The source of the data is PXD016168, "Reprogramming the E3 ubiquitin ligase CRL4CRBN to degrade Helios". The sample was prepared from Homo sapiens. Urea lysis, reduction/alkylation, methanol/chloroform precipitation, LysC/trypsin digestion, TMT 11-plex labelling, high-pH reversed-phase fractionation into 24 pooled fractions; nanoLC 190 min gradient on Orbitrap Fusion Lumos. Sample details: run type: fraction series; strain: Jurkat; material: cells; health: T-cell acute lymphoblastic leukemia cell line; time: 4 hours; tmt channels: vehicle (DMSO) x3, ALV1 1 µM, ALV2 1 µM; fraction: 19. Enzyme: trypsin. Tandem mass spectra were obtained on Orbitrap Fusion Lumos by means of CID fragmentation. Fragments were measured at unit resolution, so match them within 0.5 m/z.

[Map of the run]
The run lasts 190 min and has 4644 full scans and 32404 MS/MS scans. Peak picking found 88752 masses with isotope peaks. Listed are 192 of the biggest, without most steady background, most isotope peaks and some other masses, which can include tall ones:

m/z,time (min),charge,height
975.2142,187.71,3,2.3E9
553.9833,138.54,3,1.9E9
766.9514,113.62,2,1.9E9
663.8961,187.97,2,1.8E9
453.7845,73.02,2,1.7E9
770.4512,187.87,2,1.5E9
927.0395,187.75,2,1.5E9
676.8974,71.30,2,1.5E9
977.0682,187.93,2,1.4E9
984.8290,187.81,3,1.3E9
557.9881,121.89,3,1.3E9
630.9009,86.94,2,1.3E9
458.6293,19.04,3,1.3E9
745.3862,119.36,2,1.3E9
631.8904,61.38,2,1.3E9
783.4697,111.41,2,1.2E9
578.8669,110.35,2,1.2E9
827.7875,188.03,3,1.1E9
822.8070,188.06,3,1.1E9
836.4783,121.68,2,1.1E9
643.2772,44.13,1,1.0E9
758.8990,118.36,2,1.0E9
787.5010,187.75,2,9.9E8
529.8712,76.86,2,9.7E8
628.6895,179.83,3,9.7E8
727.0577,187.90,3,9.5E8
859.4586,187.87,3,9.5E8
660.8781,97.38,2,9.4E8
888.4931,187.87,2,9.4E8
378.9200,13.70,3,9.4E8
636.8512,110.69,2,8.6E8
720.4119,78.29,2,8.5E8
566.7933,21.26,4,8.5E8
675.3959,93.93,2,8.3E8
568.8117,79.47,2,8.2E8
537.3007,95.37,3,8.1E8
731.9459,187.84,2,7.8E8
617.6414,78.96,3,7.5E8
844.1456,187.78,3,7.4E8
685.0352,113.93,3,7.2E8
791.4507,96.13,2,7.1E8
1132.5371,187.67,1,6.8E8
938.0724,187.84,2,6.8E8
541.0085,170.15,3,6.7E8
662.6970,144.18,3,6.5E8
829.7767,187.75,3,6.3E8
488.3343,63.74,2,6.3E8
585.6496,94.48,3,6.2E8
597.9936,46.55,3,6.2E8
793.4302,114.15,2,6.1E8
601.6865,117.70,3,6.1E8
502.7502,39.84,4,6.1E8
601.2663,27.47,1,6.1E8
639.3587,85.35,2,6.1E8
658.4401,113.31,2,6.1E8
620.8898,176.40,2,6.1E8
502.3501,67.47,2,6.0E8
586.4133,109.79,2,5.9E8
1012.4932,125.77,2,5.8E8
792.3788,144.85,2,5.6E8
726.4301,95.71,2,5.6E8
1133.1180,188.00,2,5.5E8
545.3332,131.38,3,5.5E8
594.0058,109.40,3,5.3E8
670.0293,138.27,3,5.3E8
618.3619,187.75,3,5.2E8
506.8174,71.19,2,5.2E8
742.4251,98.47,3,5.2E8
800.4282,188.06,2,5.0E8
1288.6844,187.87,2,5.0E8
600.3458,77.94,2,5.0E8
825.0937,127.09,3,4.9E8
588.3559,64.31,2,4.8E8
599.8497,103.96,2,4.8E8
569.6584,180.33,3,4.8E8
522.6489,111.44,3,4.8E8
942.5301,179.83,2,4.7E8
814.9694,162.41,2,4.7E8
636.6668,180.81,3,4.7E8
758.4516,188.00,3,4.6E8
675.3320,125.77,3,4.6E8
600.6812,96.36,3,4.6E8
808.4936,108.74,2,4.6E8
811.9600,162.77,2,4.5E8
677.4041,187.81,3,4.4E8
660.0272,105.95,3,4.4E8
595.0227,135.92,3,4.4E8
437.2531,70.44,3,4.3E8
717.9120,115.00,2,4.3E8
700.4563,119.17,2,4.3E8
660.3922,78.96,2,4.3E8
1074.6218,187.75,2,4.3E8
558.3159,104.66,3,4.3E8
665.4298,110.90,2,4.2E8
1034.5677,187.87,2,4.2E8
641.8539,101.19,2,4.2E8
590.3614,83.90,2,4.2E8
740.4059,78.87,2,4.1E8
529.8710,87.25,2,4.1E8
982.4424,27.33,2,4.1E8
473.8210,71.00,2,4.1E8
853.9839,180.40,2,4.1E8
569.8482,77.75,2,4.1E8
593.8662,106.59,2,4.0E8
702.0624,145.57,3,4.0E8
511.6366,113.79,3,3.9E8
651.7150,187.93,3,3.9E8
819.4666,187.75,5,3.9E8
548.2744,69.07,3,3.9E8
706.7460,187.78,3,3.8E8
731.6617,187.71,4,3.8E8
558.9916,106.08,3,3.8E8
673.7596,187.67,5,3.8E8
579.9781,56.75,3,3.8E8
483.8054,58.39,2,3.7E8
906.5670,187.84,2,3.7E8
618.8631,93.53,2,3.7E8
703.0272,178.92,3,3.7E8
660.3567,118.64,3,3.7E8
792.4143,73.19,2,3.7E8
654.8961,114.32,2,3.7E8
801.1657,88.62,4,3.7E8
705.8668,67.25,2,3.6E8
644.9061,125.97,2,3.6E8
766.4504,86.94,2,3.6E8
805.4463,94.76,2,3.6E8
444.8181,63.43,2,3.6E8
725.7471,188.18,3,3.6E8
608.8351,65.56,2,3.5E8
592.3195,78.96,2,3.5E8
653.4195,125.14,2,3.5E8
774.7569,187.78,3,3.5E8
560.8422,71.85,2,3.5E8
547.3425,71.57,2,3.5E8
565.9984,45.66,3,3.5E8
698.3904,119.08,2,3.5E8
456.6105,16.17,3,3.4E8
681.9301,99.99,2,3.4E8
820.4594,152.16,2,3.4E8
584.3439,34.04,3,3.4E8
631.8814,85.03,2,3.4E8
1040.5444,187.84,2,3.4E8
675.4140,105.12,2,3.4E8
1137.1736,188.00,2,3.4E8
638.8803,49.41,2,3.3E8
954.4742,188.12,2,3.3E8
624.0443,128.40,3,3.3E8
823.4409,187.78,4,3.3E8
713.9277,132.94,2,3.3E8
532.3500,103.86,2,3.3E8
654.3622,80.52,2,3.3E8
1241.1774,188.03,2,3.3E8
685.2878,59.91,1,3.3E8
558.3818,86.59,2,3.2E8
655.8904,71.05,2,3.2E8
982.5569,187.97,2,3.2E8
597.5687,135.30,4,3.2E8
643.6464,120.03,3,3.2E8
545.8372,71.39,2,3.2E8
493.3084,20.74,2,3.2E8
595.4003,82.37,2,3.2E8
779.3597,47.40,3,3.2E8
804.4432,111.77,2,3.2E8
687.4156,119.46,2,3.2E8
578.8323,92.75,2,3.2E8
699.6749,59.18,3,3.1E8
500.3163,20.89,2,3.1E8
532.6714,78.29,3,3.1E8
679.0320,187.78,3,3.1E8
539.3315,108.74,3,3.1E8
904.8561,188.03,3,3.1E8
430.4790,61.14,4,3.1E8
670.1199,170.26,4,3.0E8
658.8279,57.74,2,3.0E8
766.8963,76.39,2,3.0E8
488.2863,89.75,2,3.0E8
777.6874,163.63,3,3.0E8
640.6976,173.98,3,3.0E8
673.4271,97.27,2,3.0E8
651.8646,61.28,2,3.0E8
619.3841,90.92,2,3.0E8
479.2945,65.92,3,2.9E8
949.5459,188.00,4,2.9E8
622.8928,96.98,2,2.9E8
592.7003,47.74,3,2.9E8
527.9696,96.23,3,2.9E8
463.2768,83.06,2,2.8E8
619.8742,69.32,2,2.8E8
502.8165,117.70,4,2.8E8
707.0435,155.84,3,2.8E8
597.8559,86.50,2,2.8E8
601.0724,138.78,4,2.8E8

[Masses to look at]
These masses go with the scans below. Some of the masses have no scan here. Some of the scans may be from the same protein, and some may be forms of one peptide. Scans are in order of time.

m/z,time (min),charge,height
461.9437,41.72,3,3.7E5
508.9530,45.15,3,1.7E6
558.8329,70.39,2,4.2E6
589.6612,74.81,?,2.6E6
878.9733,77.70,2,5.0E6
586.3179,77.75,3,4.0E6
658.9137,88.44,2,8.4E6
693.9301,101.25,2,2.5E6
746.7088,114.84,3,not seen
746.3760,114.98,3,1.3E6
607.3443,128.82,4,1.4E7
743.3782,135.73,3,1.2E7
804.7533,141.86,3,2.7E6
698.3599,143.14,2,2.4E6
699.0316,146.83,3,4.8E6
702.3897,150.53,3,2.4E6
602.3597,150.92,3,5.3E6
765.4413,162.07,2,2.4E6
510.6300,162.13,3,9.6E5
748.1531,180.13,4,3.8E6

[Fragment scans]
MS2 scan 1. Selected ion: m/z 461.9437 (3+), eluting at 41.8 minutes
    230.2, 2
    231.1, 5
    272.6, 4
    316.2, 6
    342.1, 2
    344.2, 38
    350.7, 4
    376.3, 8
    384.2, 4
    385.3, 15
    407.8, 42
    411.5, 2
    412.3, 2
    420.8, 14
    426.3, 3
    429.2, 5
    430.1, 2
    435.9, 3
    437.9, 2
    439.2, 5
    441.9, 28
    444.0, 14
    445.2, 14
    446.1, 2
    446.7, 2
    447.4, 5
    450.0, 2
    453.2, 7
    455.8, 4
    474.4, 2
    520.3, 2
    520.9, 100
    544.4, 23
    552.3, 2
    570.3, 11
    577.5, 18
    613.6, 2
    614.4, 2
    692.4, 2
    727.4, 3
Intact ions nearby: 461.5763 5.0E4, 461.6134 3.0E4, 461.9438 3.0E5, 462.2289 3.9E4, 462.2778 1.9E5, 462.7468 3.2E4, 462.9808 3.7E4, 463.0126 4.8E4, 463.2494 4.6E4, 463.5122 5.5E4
Peaks accounted for:
mz,ion
231.1,b2
316.2,a3
344.2,b3
376.3,y1
385.3,y8+++
407.8,y5++
420.8,b7++
439.2,b4-H2O
447.4,y2
520.9,y7++
544.4,y3
552.3,b5-H2O
570.3,b5
577.5,y8++
Proposed sequence: DDILINRPAK[TMT6plex] - high
Protein: U3 small nucleolar RNA-associated protein 15 homolog (UTP15, Q8TED0)

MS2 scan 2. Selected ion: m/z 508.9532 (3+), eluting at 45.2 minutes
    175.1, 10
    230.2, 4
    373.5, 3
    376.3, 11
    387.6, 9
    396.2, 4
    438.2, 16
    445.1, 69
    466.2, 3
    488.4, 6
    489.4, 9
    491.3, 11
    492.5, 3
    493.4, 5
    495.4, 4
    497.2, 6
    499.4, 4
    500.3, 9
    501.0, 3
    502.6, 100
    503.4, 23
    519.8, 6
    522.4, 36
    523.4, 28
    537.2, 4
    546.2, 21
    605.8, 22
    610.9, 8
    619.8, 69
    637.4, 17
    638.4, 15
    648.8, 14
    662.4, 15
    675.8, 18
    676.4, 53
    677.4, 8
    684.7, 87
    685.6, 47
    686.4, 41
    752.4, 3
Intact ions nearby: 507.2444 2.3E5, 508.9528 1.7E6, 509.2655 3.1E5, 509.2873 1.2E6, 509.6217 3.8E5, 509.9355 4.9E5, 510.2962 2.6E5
Peaks accounted for:
mz,ion
175.1,y1
387.6,b3++
445.1,b4++
493.4,b5-H2O++
502.6,b5++
503.4,precursor-H2O+++
522.4,y4
546.2,b6++
619.8,y8++ or b7++
637.4,y5
675.8,b8++
752.4,y6
Proposed sequence: [TMT6plex]-GK[TMT6plex]EDDSFLR - high
Protein: DNA-directed RNA polymerase I subunit RPA2 (POLR1B, Q9H9Y6)

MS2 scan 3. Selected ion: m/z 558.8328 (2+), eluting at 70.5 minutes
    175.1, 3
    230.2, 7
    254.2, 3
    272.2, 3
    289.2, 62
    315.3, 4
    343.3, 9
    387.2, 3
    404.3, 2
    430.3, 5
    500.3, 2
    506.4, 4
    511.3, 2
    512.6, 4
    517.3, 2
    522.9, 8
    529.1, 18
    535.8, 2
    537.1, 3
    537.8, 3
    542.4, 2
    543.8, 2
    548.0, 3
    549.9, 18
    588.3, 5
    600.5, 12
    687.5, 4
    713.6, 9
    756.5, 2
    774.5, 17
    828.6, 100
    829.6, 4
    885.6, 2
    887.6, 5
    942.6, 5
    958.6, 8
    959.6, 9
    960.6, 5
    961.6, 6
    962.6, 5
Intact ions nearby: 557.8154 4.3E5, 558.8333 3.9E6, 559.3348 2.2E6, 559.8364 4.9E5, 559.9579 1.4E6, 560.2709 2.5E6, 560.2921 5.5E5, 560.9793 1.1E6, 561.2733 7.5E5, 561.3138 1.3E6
Peaks accounted for:
mz,ion
175.1,y1
272.2,y3-NH3
289.2,y3
315.3,a1
343.3,b1
387.2,y4-NH3
404.3,y4
430.3,b2
500.3,y5-NH3
511.3,b3-H2O
517.3,y5
549.9,precursor-H2O++
588.3,y6
600.5,b4
687.5,y7
713.6,b5
756.5,y8-H2O
774.5,y8
828.6,b6
829.6,b6 isotope
885.6,b7
942.6,b8
Proposed sequence: [TMT6plex]-LSVALDGGR - high
Protein: Centrosomal protein of 135 kDa (CEP135, Q66GS9)

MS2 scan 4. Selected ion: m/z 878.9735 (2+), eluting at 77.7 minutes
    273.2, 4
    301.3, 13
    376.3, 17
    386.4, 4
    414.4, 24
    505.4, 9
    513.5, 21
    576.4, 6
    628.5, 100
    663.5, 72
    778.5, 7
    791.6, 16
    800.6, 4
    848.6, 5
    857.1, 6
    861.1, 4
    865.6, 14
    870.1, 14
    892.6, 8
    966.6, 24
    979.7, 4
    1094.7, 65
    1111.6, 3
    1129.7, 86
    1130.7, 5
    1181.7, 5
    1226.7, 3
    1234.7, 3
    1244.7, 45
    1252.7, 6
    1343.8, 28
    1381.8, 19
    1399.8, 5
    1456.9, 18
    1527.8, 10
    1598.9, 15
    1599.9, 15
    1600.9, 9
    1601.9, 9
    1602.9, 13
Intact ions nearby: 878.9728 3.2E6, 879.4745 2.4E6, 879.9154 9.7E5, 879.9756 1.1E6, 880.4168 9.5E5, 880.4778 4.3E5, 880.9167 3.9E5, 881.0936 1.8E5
Peaks accounted for:
mz,ion
273.2,a1
301.3,b1
376.3,y1
386.4,a2
414.4,b2
505.4,y2
513.5,b3
576.4,y3
628.5,b4
663.5,y4
778.5,y5
791.6,b5
848.6,y6-NH3
865.6,y6
870.1,precursor-H2O++
892.6,b6
966.6,y7
979.7,b7
1094.7,b8
1111.6,y8-H2O
1129.7,y8
1130.7,y8 isotope
1181.7,b9
1226.7,y9-H2O
1234.7,b10-H2O
1244.7,y9
1252.7,b10
1343.8,y10
1381.8,b11
1456.9,y11
Proposed sequence: [TMT6plex]-ALVDYTSDSAEK[TMT6plex] - high
Protein: Methionine synthase reductase (MTRR, Q9UBK8)

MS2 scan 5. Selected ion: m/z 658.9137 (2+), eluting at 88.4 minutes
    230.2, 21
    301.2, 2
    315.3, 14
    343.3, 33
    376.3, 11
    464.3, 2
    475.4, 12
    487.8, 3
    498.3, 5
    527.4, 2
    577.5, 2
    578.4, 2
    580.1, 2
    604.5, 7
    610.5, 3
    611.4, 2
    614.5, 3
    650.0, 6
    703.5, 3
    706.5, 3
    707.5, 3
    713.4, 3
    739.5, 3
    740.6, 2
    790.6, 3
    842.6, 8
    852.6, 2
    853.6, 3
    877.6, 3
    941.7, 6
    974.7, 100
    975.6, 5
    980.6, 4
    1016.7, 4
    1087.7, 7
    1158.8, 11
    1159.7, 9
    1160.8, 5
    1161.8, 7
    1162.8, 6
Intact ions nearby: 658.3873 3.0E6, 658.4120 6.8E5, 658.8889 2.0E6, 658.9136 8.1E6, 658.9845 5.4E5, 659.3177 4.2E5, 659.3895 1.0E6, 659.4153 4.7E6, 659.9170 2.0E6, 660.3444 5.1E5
Peaks accounted for:
mz,ion
315.3,a1
343.3,b1
376.3,y1
475.4,y2
487.8,y7++
527.4,b3
604.5,y3
614.5,b4
650.0,precursor-H2O++
703.5,y4
713.4,b5
790.6,y5
842.6,b6
877.6,y6
941.7,b7
974.7,y7
975.6,y7 isotope
Proposed sequence: [TMT6plex]-LPSSVEVK[TMT6plex] - high
Protein: Transcription initiation factor TFIID subunit 3 (TAF3, Q5VWG9)

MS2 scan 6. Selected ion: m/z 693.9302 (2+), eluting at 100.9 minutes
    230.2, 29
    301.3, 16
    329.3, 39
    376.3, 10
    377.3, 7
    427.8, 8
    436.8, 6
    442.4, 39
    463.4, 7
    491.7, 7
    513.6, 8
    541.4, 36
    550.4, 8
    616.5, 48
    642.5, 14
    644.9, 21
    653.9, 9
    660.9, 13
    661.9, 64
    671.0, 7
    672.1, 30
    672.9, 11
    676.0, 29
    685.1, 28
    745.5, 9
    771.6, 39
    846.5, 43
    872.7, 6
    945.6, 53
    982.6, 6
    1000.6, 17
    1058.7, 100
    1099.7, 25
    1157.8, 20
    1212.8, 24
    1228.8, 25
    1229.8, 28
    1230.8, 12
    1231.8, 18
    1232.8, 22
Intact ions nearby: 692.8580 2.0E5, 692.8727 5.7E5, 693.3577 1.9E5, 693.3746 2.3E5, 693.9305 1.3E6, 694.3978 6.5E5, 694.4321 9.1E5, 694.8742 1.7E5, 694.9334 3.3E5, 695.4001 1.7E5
Peaks accounted for:
mz,ion
301.3,a1
329.3,b1
442.4,b2
513.6,a3
541.4,b3
616.5,y5
642.5,b4
685.1,precursor-H2O++
745.5,y6
771.6,b5
846.5,y7
872.7,b6
945.6,y8
982.6,b7-H2O
1000.6,b7
1058.7,y9
1099.7,b8
1212.8,b9
Proposed sequence: [TMT6plex]-VLVTETQVIR - high
Protein: Gamma-tubulin complex component 5 (TUBGCP5, Q96RT8)

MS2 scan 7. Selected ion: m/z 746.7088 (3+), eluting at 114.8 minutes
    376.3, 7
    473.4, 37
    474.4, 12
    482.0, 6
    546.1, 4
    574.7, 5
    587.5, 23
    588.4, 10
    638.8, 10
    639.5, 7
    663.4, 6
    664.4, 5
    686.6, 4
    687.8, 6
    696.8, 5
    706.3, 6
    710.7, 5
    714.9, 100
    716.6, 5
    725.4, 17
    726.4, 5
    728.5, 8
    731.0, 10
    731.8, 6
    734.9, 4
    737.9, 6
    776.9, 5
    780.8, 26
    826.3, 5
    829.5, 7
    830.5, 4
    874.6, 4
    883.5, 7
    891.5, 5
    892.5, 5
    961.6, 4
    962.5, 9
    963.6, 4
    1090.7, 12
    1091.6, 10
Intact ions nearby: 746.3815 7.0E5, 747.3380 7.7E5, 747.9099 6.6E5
Peaks accounted for:
mz,ion
376.3,y1
473.4,y2
474.4,y2 isotope
587.5,y3
588.4,y3 isotope
638.8,b9++ or y8++
686.6,y4
706.3,b4
737.9,y10++
829.5,y5-NH3
830.5,y5-NH3 isotope
891.5,b6
961.6,y6
962.5,b7
963.6,b7 isotope
1090.7,b8
1091.6,b8 isotope
Proposed sequence: [TMT6plex]-AFEEGQAQWDC[Carbamidomethyl]VNPK[TMT6plex] via the M+1 peak - fairly high / [TMT6plex]-AFEEGQAQ[Deamidated]WDC[Carbamidomethyl]VNPK[TMT6plex] - very low
Protein: Copine-7 (CPNE7, Q9UBL6)

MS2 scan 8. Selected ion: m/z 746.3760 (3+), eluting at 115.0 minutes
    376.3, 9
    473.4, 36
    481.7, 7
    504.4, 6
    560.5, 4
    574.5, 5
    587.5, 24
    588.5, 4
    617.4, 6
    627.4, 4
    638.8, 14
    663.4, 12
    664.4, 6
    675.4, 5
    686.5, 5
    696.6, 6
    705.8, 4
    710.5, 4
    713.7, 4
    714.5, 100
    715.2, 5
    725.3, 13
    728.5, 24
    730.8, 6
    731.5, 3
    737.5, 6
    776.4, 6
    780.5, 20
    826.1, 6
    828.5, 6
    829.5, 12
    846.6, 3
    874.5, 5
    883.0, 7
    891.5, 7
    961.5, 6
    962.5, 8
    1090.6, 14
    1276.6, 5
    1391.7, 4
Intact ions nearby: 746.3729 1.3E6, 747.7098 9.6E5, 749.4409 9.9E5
Peaks accounted for:
mz,ion
376.3,y1
473.4,y2
574.5,y7++
587.5,y3
588.5,y3 isotope
638.8,b9++ or y8++
686.5,y4
696.6,b10++
776.4,b11++
826.1,b12++
828.5,y5-H2O
829.5,y5-NH3
846.6,y5
883.0,b13++
891.5,b6
961.5,y6
962.5,b7
1090.6,b8
1276.6,b9
1391.7,b10
Proposed sequence: [TMT6plex]-AFEEGQAQWDC[Carbamidomethyl]VNPK[TMT6plex] - high
Protein: Copine-7 (CPNE7, Q9UBL6)

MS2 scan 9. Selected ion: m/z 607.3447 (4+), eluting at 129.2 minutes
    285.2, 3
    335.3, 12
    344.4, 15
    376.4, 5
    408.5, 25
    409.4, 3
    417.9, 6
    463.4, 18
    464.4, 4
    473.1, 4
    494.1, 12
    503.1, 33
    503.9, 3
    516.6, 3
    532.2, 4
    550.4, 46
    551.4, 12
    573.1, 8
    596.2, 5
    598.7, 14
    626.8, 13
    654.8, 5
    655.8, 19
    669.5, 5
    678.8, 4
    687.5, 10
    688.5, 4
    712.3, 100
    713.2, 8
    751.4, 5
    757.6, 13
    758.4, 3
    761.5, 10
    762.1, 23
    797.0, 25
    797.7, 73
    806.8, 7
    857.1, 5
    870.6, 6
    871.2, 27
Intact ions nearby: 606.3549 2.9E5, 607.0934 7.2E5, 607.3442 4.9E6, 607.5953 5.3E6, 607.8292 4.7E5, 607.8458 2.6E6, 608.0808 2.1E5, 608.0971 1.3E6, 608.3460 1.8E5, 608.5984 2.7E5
Peaks accounted for:
mz,ion
344.4,y4++
376.4,y1
408.5,b3++
417.9,y5++
463.4,y2
464.4,y2 isotope
494.1,y7-H2O++
503.1,y7++
516.6,b5++
550.4,y3
551.4,y3 isotope
573.1,b6++
626.8,b12+++
655.8,b13+++
669.5,y4-H2O
687.5,y4
688.5,y4 isotope
712.3,b8++
761.5,b9++
797.0,b10++
870.6,b11++
Proposed sequence: [TMT6plex]-K[TMT6plex]LDESIYDVAFHSSK[TMT6plex] - high
Protein: Striatin-3 (STRN3, Q13033)

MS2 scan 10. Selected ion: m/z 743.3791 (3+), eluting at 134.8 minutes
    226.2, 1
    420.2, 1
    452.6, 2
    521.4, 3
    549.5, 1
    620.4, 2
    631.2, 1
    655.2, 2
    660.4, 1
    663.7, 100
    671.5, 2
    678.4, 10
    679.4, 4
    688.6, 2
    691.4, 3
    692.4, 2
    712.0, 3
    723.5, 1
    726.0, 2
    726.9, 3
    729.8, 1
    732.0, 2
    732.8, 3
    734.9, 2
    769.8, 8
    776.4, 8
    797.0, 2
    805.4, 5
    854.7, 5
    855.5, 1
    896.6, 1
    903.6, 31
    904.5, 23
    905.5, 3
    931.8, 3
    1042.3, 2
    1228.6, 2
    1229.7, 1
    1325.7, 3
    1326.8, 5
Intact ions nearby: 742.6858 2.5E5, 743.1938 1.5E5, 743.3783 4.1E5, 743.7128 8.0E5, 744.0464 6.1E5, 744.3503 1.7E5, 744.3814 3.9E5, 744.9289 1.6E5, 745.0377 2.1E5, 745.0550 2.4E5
Peaks accounted for:
mz,ion
521.4,y5
620.4,y6
663.7,y12++
678.4,b4
679.4,b4 isotope
691.4,y7
692.4,y7 isotope
769.8,b11++
903.6,b6
904.5,b6 isotope
1228.6,y11
1229.7,y11 isotope
1325.7,y12
Proposed sequence: [TMT6plex]-VDFSPQPPYNYAVTASSR - high
Protein: U3 small nucleolar RNA-associated protein 15 homolog (UTP15, Q8TED0)

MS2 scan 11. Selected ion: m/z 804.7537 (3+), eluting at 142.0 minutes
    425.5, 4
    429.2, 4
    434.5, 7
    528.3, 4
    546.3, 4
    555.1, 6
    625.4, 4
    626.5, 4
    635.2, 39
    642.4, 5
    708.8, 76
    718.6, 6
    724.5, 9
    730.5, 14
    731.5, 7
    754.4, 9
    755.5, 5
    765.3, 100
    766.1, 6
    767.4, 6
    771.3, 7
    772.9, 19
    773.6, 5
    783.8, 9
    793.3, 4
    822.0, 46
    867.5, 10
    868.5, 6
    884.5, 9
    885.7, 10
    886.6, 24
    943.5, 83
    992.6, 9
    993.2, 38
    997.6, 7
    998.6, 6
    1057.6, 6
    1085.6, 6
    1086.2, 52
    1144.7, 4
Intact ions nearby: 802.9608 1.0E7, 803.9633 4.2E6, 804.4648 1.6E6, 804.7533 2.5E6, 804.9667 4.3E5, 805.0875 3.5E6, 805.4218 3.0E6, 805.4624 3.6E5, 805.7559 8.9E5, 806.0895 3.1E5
Peaks accounted for:
mz,ion
429.2,b4
434.5,y5++
528.3,b5
555.1,y7++
625.4,b6-NH3
635.2,y8++
642.4,b6
708.8,y9++
724.5,y16+++
730.5,y4
731.5,y4 isotope
754.4,b7-NH3
755.5,b7-NH3 isotope
765.3,y10++
771.3,b7
773.6,b13++
867.5,y5
868.5,y5 isotope
884.5,b8
943.5,y13++
992.6,y14++
997.6,b9
998.6,b9 isotope
1085.6,y16++
1144.7,b10
Proposed sequence: IEGEVNEILFC[Carbamidomethyl]QLHPEQK[TMT6plex] - high
Protein: eEF1A lysine and N-terminal methyltransferase (METTL13, Q8N6R0)

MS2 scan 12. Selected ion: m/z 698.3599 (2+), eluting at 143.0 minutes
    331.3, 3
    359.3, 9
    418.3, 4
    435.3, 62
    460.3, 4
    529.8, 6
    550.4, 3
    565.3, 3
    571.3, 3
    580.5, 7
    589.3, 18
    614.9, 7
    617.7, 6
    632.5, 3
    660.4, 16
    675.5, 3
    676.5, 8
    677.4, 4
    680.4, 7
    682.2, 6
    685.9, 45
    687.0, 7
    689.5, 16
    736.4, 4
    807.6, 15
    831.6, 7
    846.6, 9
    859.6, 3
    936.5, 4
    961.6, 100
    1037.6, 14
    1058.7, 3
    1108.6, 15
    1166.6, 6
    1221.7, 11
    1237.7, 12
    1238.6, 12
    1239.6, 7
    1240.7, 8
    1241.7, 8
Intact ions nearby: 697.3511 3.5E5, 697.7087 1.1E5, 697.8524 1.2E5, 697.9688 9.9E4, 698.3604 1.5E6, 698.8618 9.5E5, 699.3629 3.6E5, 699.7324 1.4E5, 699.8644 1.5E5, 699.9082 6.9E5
Peaks accounted for:
mz,ion
331.3,a1
359.3,b1
418.3,y3-NH3
435.3,y3
460.3,b2
550.4,y4
571.3,b3-H2O
589.3,b3
632.5,a4
660.4,b4
689.5,precursor-H2O++
736.4,y5
807.6,y6
846.6,b5
936.5,y7
961.6,b6
1037.6,y8
1108.6,b7
1221.7,b8
Proposed sequence: [TMT6plex]-ETEAWDFLR - high
Protein: Non-structural maintenance of chromosomes element 3 homolog (NSMCE3, Q96MG7)

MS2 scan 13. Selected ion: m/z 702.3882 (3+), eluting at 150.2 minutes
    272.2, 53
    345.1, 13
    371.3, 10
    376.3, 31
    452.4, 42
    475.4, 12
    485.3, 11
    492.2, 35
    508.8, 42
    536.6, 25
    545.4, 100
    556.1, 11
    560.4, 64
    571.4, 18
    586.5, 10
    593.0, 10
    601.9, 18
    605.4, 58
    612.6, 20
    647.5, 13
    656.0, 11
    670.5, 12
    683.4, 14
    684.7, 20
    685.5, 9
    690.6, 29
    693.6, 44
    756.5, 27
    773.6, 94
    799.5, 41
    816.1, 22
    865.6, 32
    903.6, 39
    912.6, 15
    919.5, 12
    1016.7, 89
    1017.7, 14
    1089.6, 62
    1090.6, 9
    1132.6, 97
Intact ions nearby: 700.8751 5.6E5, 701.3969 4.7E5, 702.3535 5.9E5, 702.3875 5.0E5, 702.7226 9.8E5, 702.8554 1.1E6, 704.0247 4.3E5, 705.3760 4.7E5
Peaks accounted for:
mz,ion
376.3,y1
508.8,b8++
545.4,y8++
560.4,y3
586.5,a4
593.0,b10++ or y9-H2O++
601.9,y9++
647.5,y4
756.5,b6
773.6,b13++
865.6,b15++
903.6,b7
1016.7,b8
1017.7,b8 isotope
1089.6,y8
1090.6,y8 isotope
Proposed sequence: [TMT6plex]-LSSPAAFLPAC[Carbamidomethyl]NSPSK[TMT6plex] - fairly high
Protein: C2 domain-containing protein 5 (C2CD5, Q86YS7)

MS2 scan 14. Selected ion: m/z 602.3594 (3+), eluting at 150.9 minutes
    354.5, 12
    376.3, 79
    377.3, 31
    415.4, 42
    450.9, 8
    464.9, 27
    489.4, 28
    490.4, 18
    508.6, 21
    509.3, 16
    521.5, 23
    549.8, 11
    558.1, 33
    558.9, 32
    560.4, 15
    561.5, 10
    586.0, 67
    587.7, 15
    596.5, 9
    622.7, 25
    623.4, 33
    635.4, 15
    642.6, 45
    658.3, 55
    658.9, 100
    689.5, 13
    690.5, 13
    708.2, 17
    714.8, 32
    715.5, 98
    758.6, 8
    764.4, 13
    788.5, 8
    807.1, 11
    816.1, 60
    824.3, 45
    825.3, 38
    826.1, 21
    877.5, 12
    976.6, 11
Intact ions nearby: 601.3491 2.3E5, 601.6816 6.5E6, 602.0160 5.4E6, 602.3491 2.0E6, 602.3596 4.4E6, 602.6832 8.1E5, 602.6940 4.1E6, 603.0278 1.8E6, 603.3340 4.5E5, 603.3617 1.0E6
Peaks accounted for:
mz,ion
415.4,b3++
464.9,b4++
521.5,b5++
586.0,b6++
596.5,precursor-H2O+++
635.4,y5
642.6,b7++
708.2,b8++
758.6,b9++
764.4,y6
807.1,b10-H2O++
816.1,b10++
877.5,y7
976.6,y8
Proposed sequence: [TMT6plex]-K[TMT6plex]IEVIEIMTDR - high
Protein: Heterogeneous nuclear ribonucleoprotein A1 (HNRNPA1, P09651) (or a close relative)

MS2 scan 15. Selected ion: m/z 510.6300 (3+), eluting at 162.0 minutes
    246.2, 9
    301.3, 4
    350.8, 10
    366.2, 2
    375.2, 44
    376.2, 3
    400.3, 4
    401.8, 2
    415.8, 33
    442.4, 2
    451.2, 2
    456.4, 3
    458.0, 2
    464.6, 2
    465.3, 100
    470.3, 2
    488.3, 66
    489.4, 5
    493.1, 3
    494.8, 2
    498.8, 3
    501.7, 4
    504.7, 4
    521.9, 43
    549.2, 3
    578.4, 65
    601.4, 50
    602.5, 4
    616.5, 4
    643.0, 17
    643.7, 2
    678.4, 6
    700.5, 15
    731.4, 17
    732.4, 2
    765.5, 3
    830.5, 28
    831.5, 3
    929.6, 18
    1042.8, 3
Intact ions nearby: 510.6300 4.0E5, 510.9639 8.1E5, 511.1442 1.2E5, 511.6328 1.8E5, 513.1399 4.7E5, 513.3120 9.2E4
Peaks accounted for:
mz,ion
246.2,y2
301.3,y5++
350.8,y6++
375.2,y3
376.2,y3 isotope
400.3,y7++
415.8,b6++
456.4,b7-H2O++
458.0,y8++
465.3,b7++
488.3,y4
489.4,y4 isotope
504.7,precursor-H2O+++
521.9,b8++
578.4,b9++
601.4,y5
602.5,y5 isotope
616.5,b4
643.0,b10++
678.4,b11++
700.5,y6
731.4,b5
732.4,b5 isotope
830.5,b6
831.5,b6 isotope
929.6,b7
1042.8,b8
Proposed sequence: [TMT6plex]-GDTLDVVLLEAR - high
Protein: Transcription initiation factor TFIID subunit 3 (TAF3, Q5VWG9)

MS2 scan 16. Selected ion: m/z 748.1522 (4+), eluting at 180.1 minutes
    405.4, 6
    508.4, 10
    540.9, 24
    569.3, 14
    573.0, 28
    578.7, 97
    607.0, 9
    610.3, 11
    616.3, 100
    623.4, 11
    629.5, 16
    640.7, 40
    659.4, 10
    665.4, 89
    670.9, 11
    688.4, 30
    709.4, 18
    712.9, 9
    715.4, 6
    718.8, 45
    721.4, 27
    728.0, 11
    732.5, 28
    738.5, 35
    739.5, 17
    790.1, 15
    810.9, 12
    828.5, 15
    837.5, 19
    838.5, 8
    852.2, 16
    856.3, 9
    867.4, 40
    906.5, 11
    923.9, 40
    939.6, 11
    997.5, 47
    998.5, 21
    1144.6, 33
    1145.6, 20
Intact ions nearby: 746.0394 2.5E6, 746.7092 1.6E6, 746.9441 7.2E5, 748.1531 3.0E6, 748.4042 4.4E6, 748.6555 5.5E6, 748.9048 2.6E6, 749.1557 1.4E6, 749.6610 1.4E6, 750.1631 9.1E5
Peaks accounted for:
mz,ion
405.4,b5++
508.4,y4
540.9,b10+++
578.7,b11+++
616.3,b12+++
623.4,y5
629.5,y10++
640.7,b7++
665.4,b13+++
718.8,b14+++
721.4,y6-NH3
728.0,y16+++
738.5,y6
739.5,y6 isotope
790.1,b16+++
810.9,b10++
828.5,b17+++
837.5,y7
838.5,y7 isotope
852.2,b18+++
856.3,y14++
867.4,b11++
906.5,b19+++
923.9,b12++
997.5,y8
998.5,y8 isotope
1144.6,y9
1145.6,y9 isotope
Proposed sequence: [TMT6plex]-IIHTDIK[TMT6plex]PENILM[Oxidation]C[Carbamidomethyl]VDDAYVR - high
Protein: SRSF protein kinase 2 (SRPK2, P78362)

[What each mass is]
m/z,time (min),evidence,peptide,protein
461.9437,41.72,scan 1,DDILINRPAK[TMT6plex],UTP15
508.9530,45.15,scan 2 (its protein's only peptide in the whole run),[TMT6plex]-GK[TMT6plex]EDDSFLR,POLR1B (rests on one peptide)
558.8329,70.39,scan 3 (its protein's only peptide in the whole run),[TMT6plex]-LSVALDGGR,CEP135 (rests on one peptide)
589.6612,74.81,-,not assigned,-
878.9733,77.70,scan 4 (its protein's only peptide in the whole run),[TMT6plex]-ALVDYTSDSAEK[TMT6plex],MTRR (rests on one peptide)
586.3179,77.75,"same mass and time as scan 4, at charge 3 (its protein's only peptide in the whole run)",[TMT6plex]-ALVDYTSDSAEK[TMT6plex],MTRR (rests on one peptide)
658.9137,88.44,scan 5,[TMT6plex]-LPSSVEVK[TMT6plex],TAF3
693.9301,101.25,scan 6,[TMT6plex]-VLVTETQVIR,TUBGCP5
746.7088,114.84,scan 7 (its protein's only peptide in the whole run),[TMT6plex]-AFEEGQAQWDC[Carbamidomethyl]VNPK[TMT6plex] via the M+1 peak,CPNE7 (rests on one peptide)
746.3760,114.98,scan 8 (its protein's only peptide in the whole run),[TMT6plex]-AFEEGQAQWDC[Carbamidomethyl]VNPK[TMT6plex],CPNE7 (rests on one peptide)
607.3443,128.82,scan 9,[TMT6plex]-K[TMT6plex]LDESIYDVAFHSSK[TMT6plex],STRN3
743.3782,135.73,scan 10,[TMT6plex]-VDFSPQPPYNYAVTASSR,UTP15
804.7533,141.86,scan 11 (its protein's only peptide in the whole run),IEGEVNEILFC[Carbamidomethyl]QLHPEQK[TMT6plex],METTL13 (rests on one peptide)
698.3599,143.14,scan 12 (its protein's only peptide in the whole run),[TMT6plex]-ETEAWDFLR,NSMCE3 (rests on one peptide)
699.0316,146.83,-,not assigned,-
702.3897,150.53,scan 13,[TMT6plex]-LSSPAAFLPAC[Carbamidomethyl]NSPSK[TMT6plex],C2CD5
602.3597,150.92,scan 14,[TMT6plex]-K[TMT6plex]IEVIEIMTDR,HNRNPA1 (or a close relative)
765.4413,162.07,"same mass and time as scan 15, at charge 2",[TMT6plex]-GDTLDVVLLEAR,TAF3
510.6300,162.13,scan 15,[TMT6plex]-GDTLDVVLLEAR,TAF3
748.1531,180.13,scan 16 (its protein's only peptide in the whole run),[TMT6plex]-IIHTDIK[TMT6plex]PENILM[Oxidation]C[Carbamidomethyl]VDDAYVR,SRPK2 (rests on one peptide)

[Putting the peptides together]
- Scans 1 and 10: 2 peptides of U3 small nucleolar RNA-associated protein 15 homolog (UTP15, Q8TED0). These scans cover residues 44-61 and 349-358 of its 518 residues.
- Scans 5 and 15: 2 peptides of Transcription initiation factor TFIID subunit 3 (TAF3, Q5VWG9). These scans cover residues 202-213 and 515-522 of its 929 residues.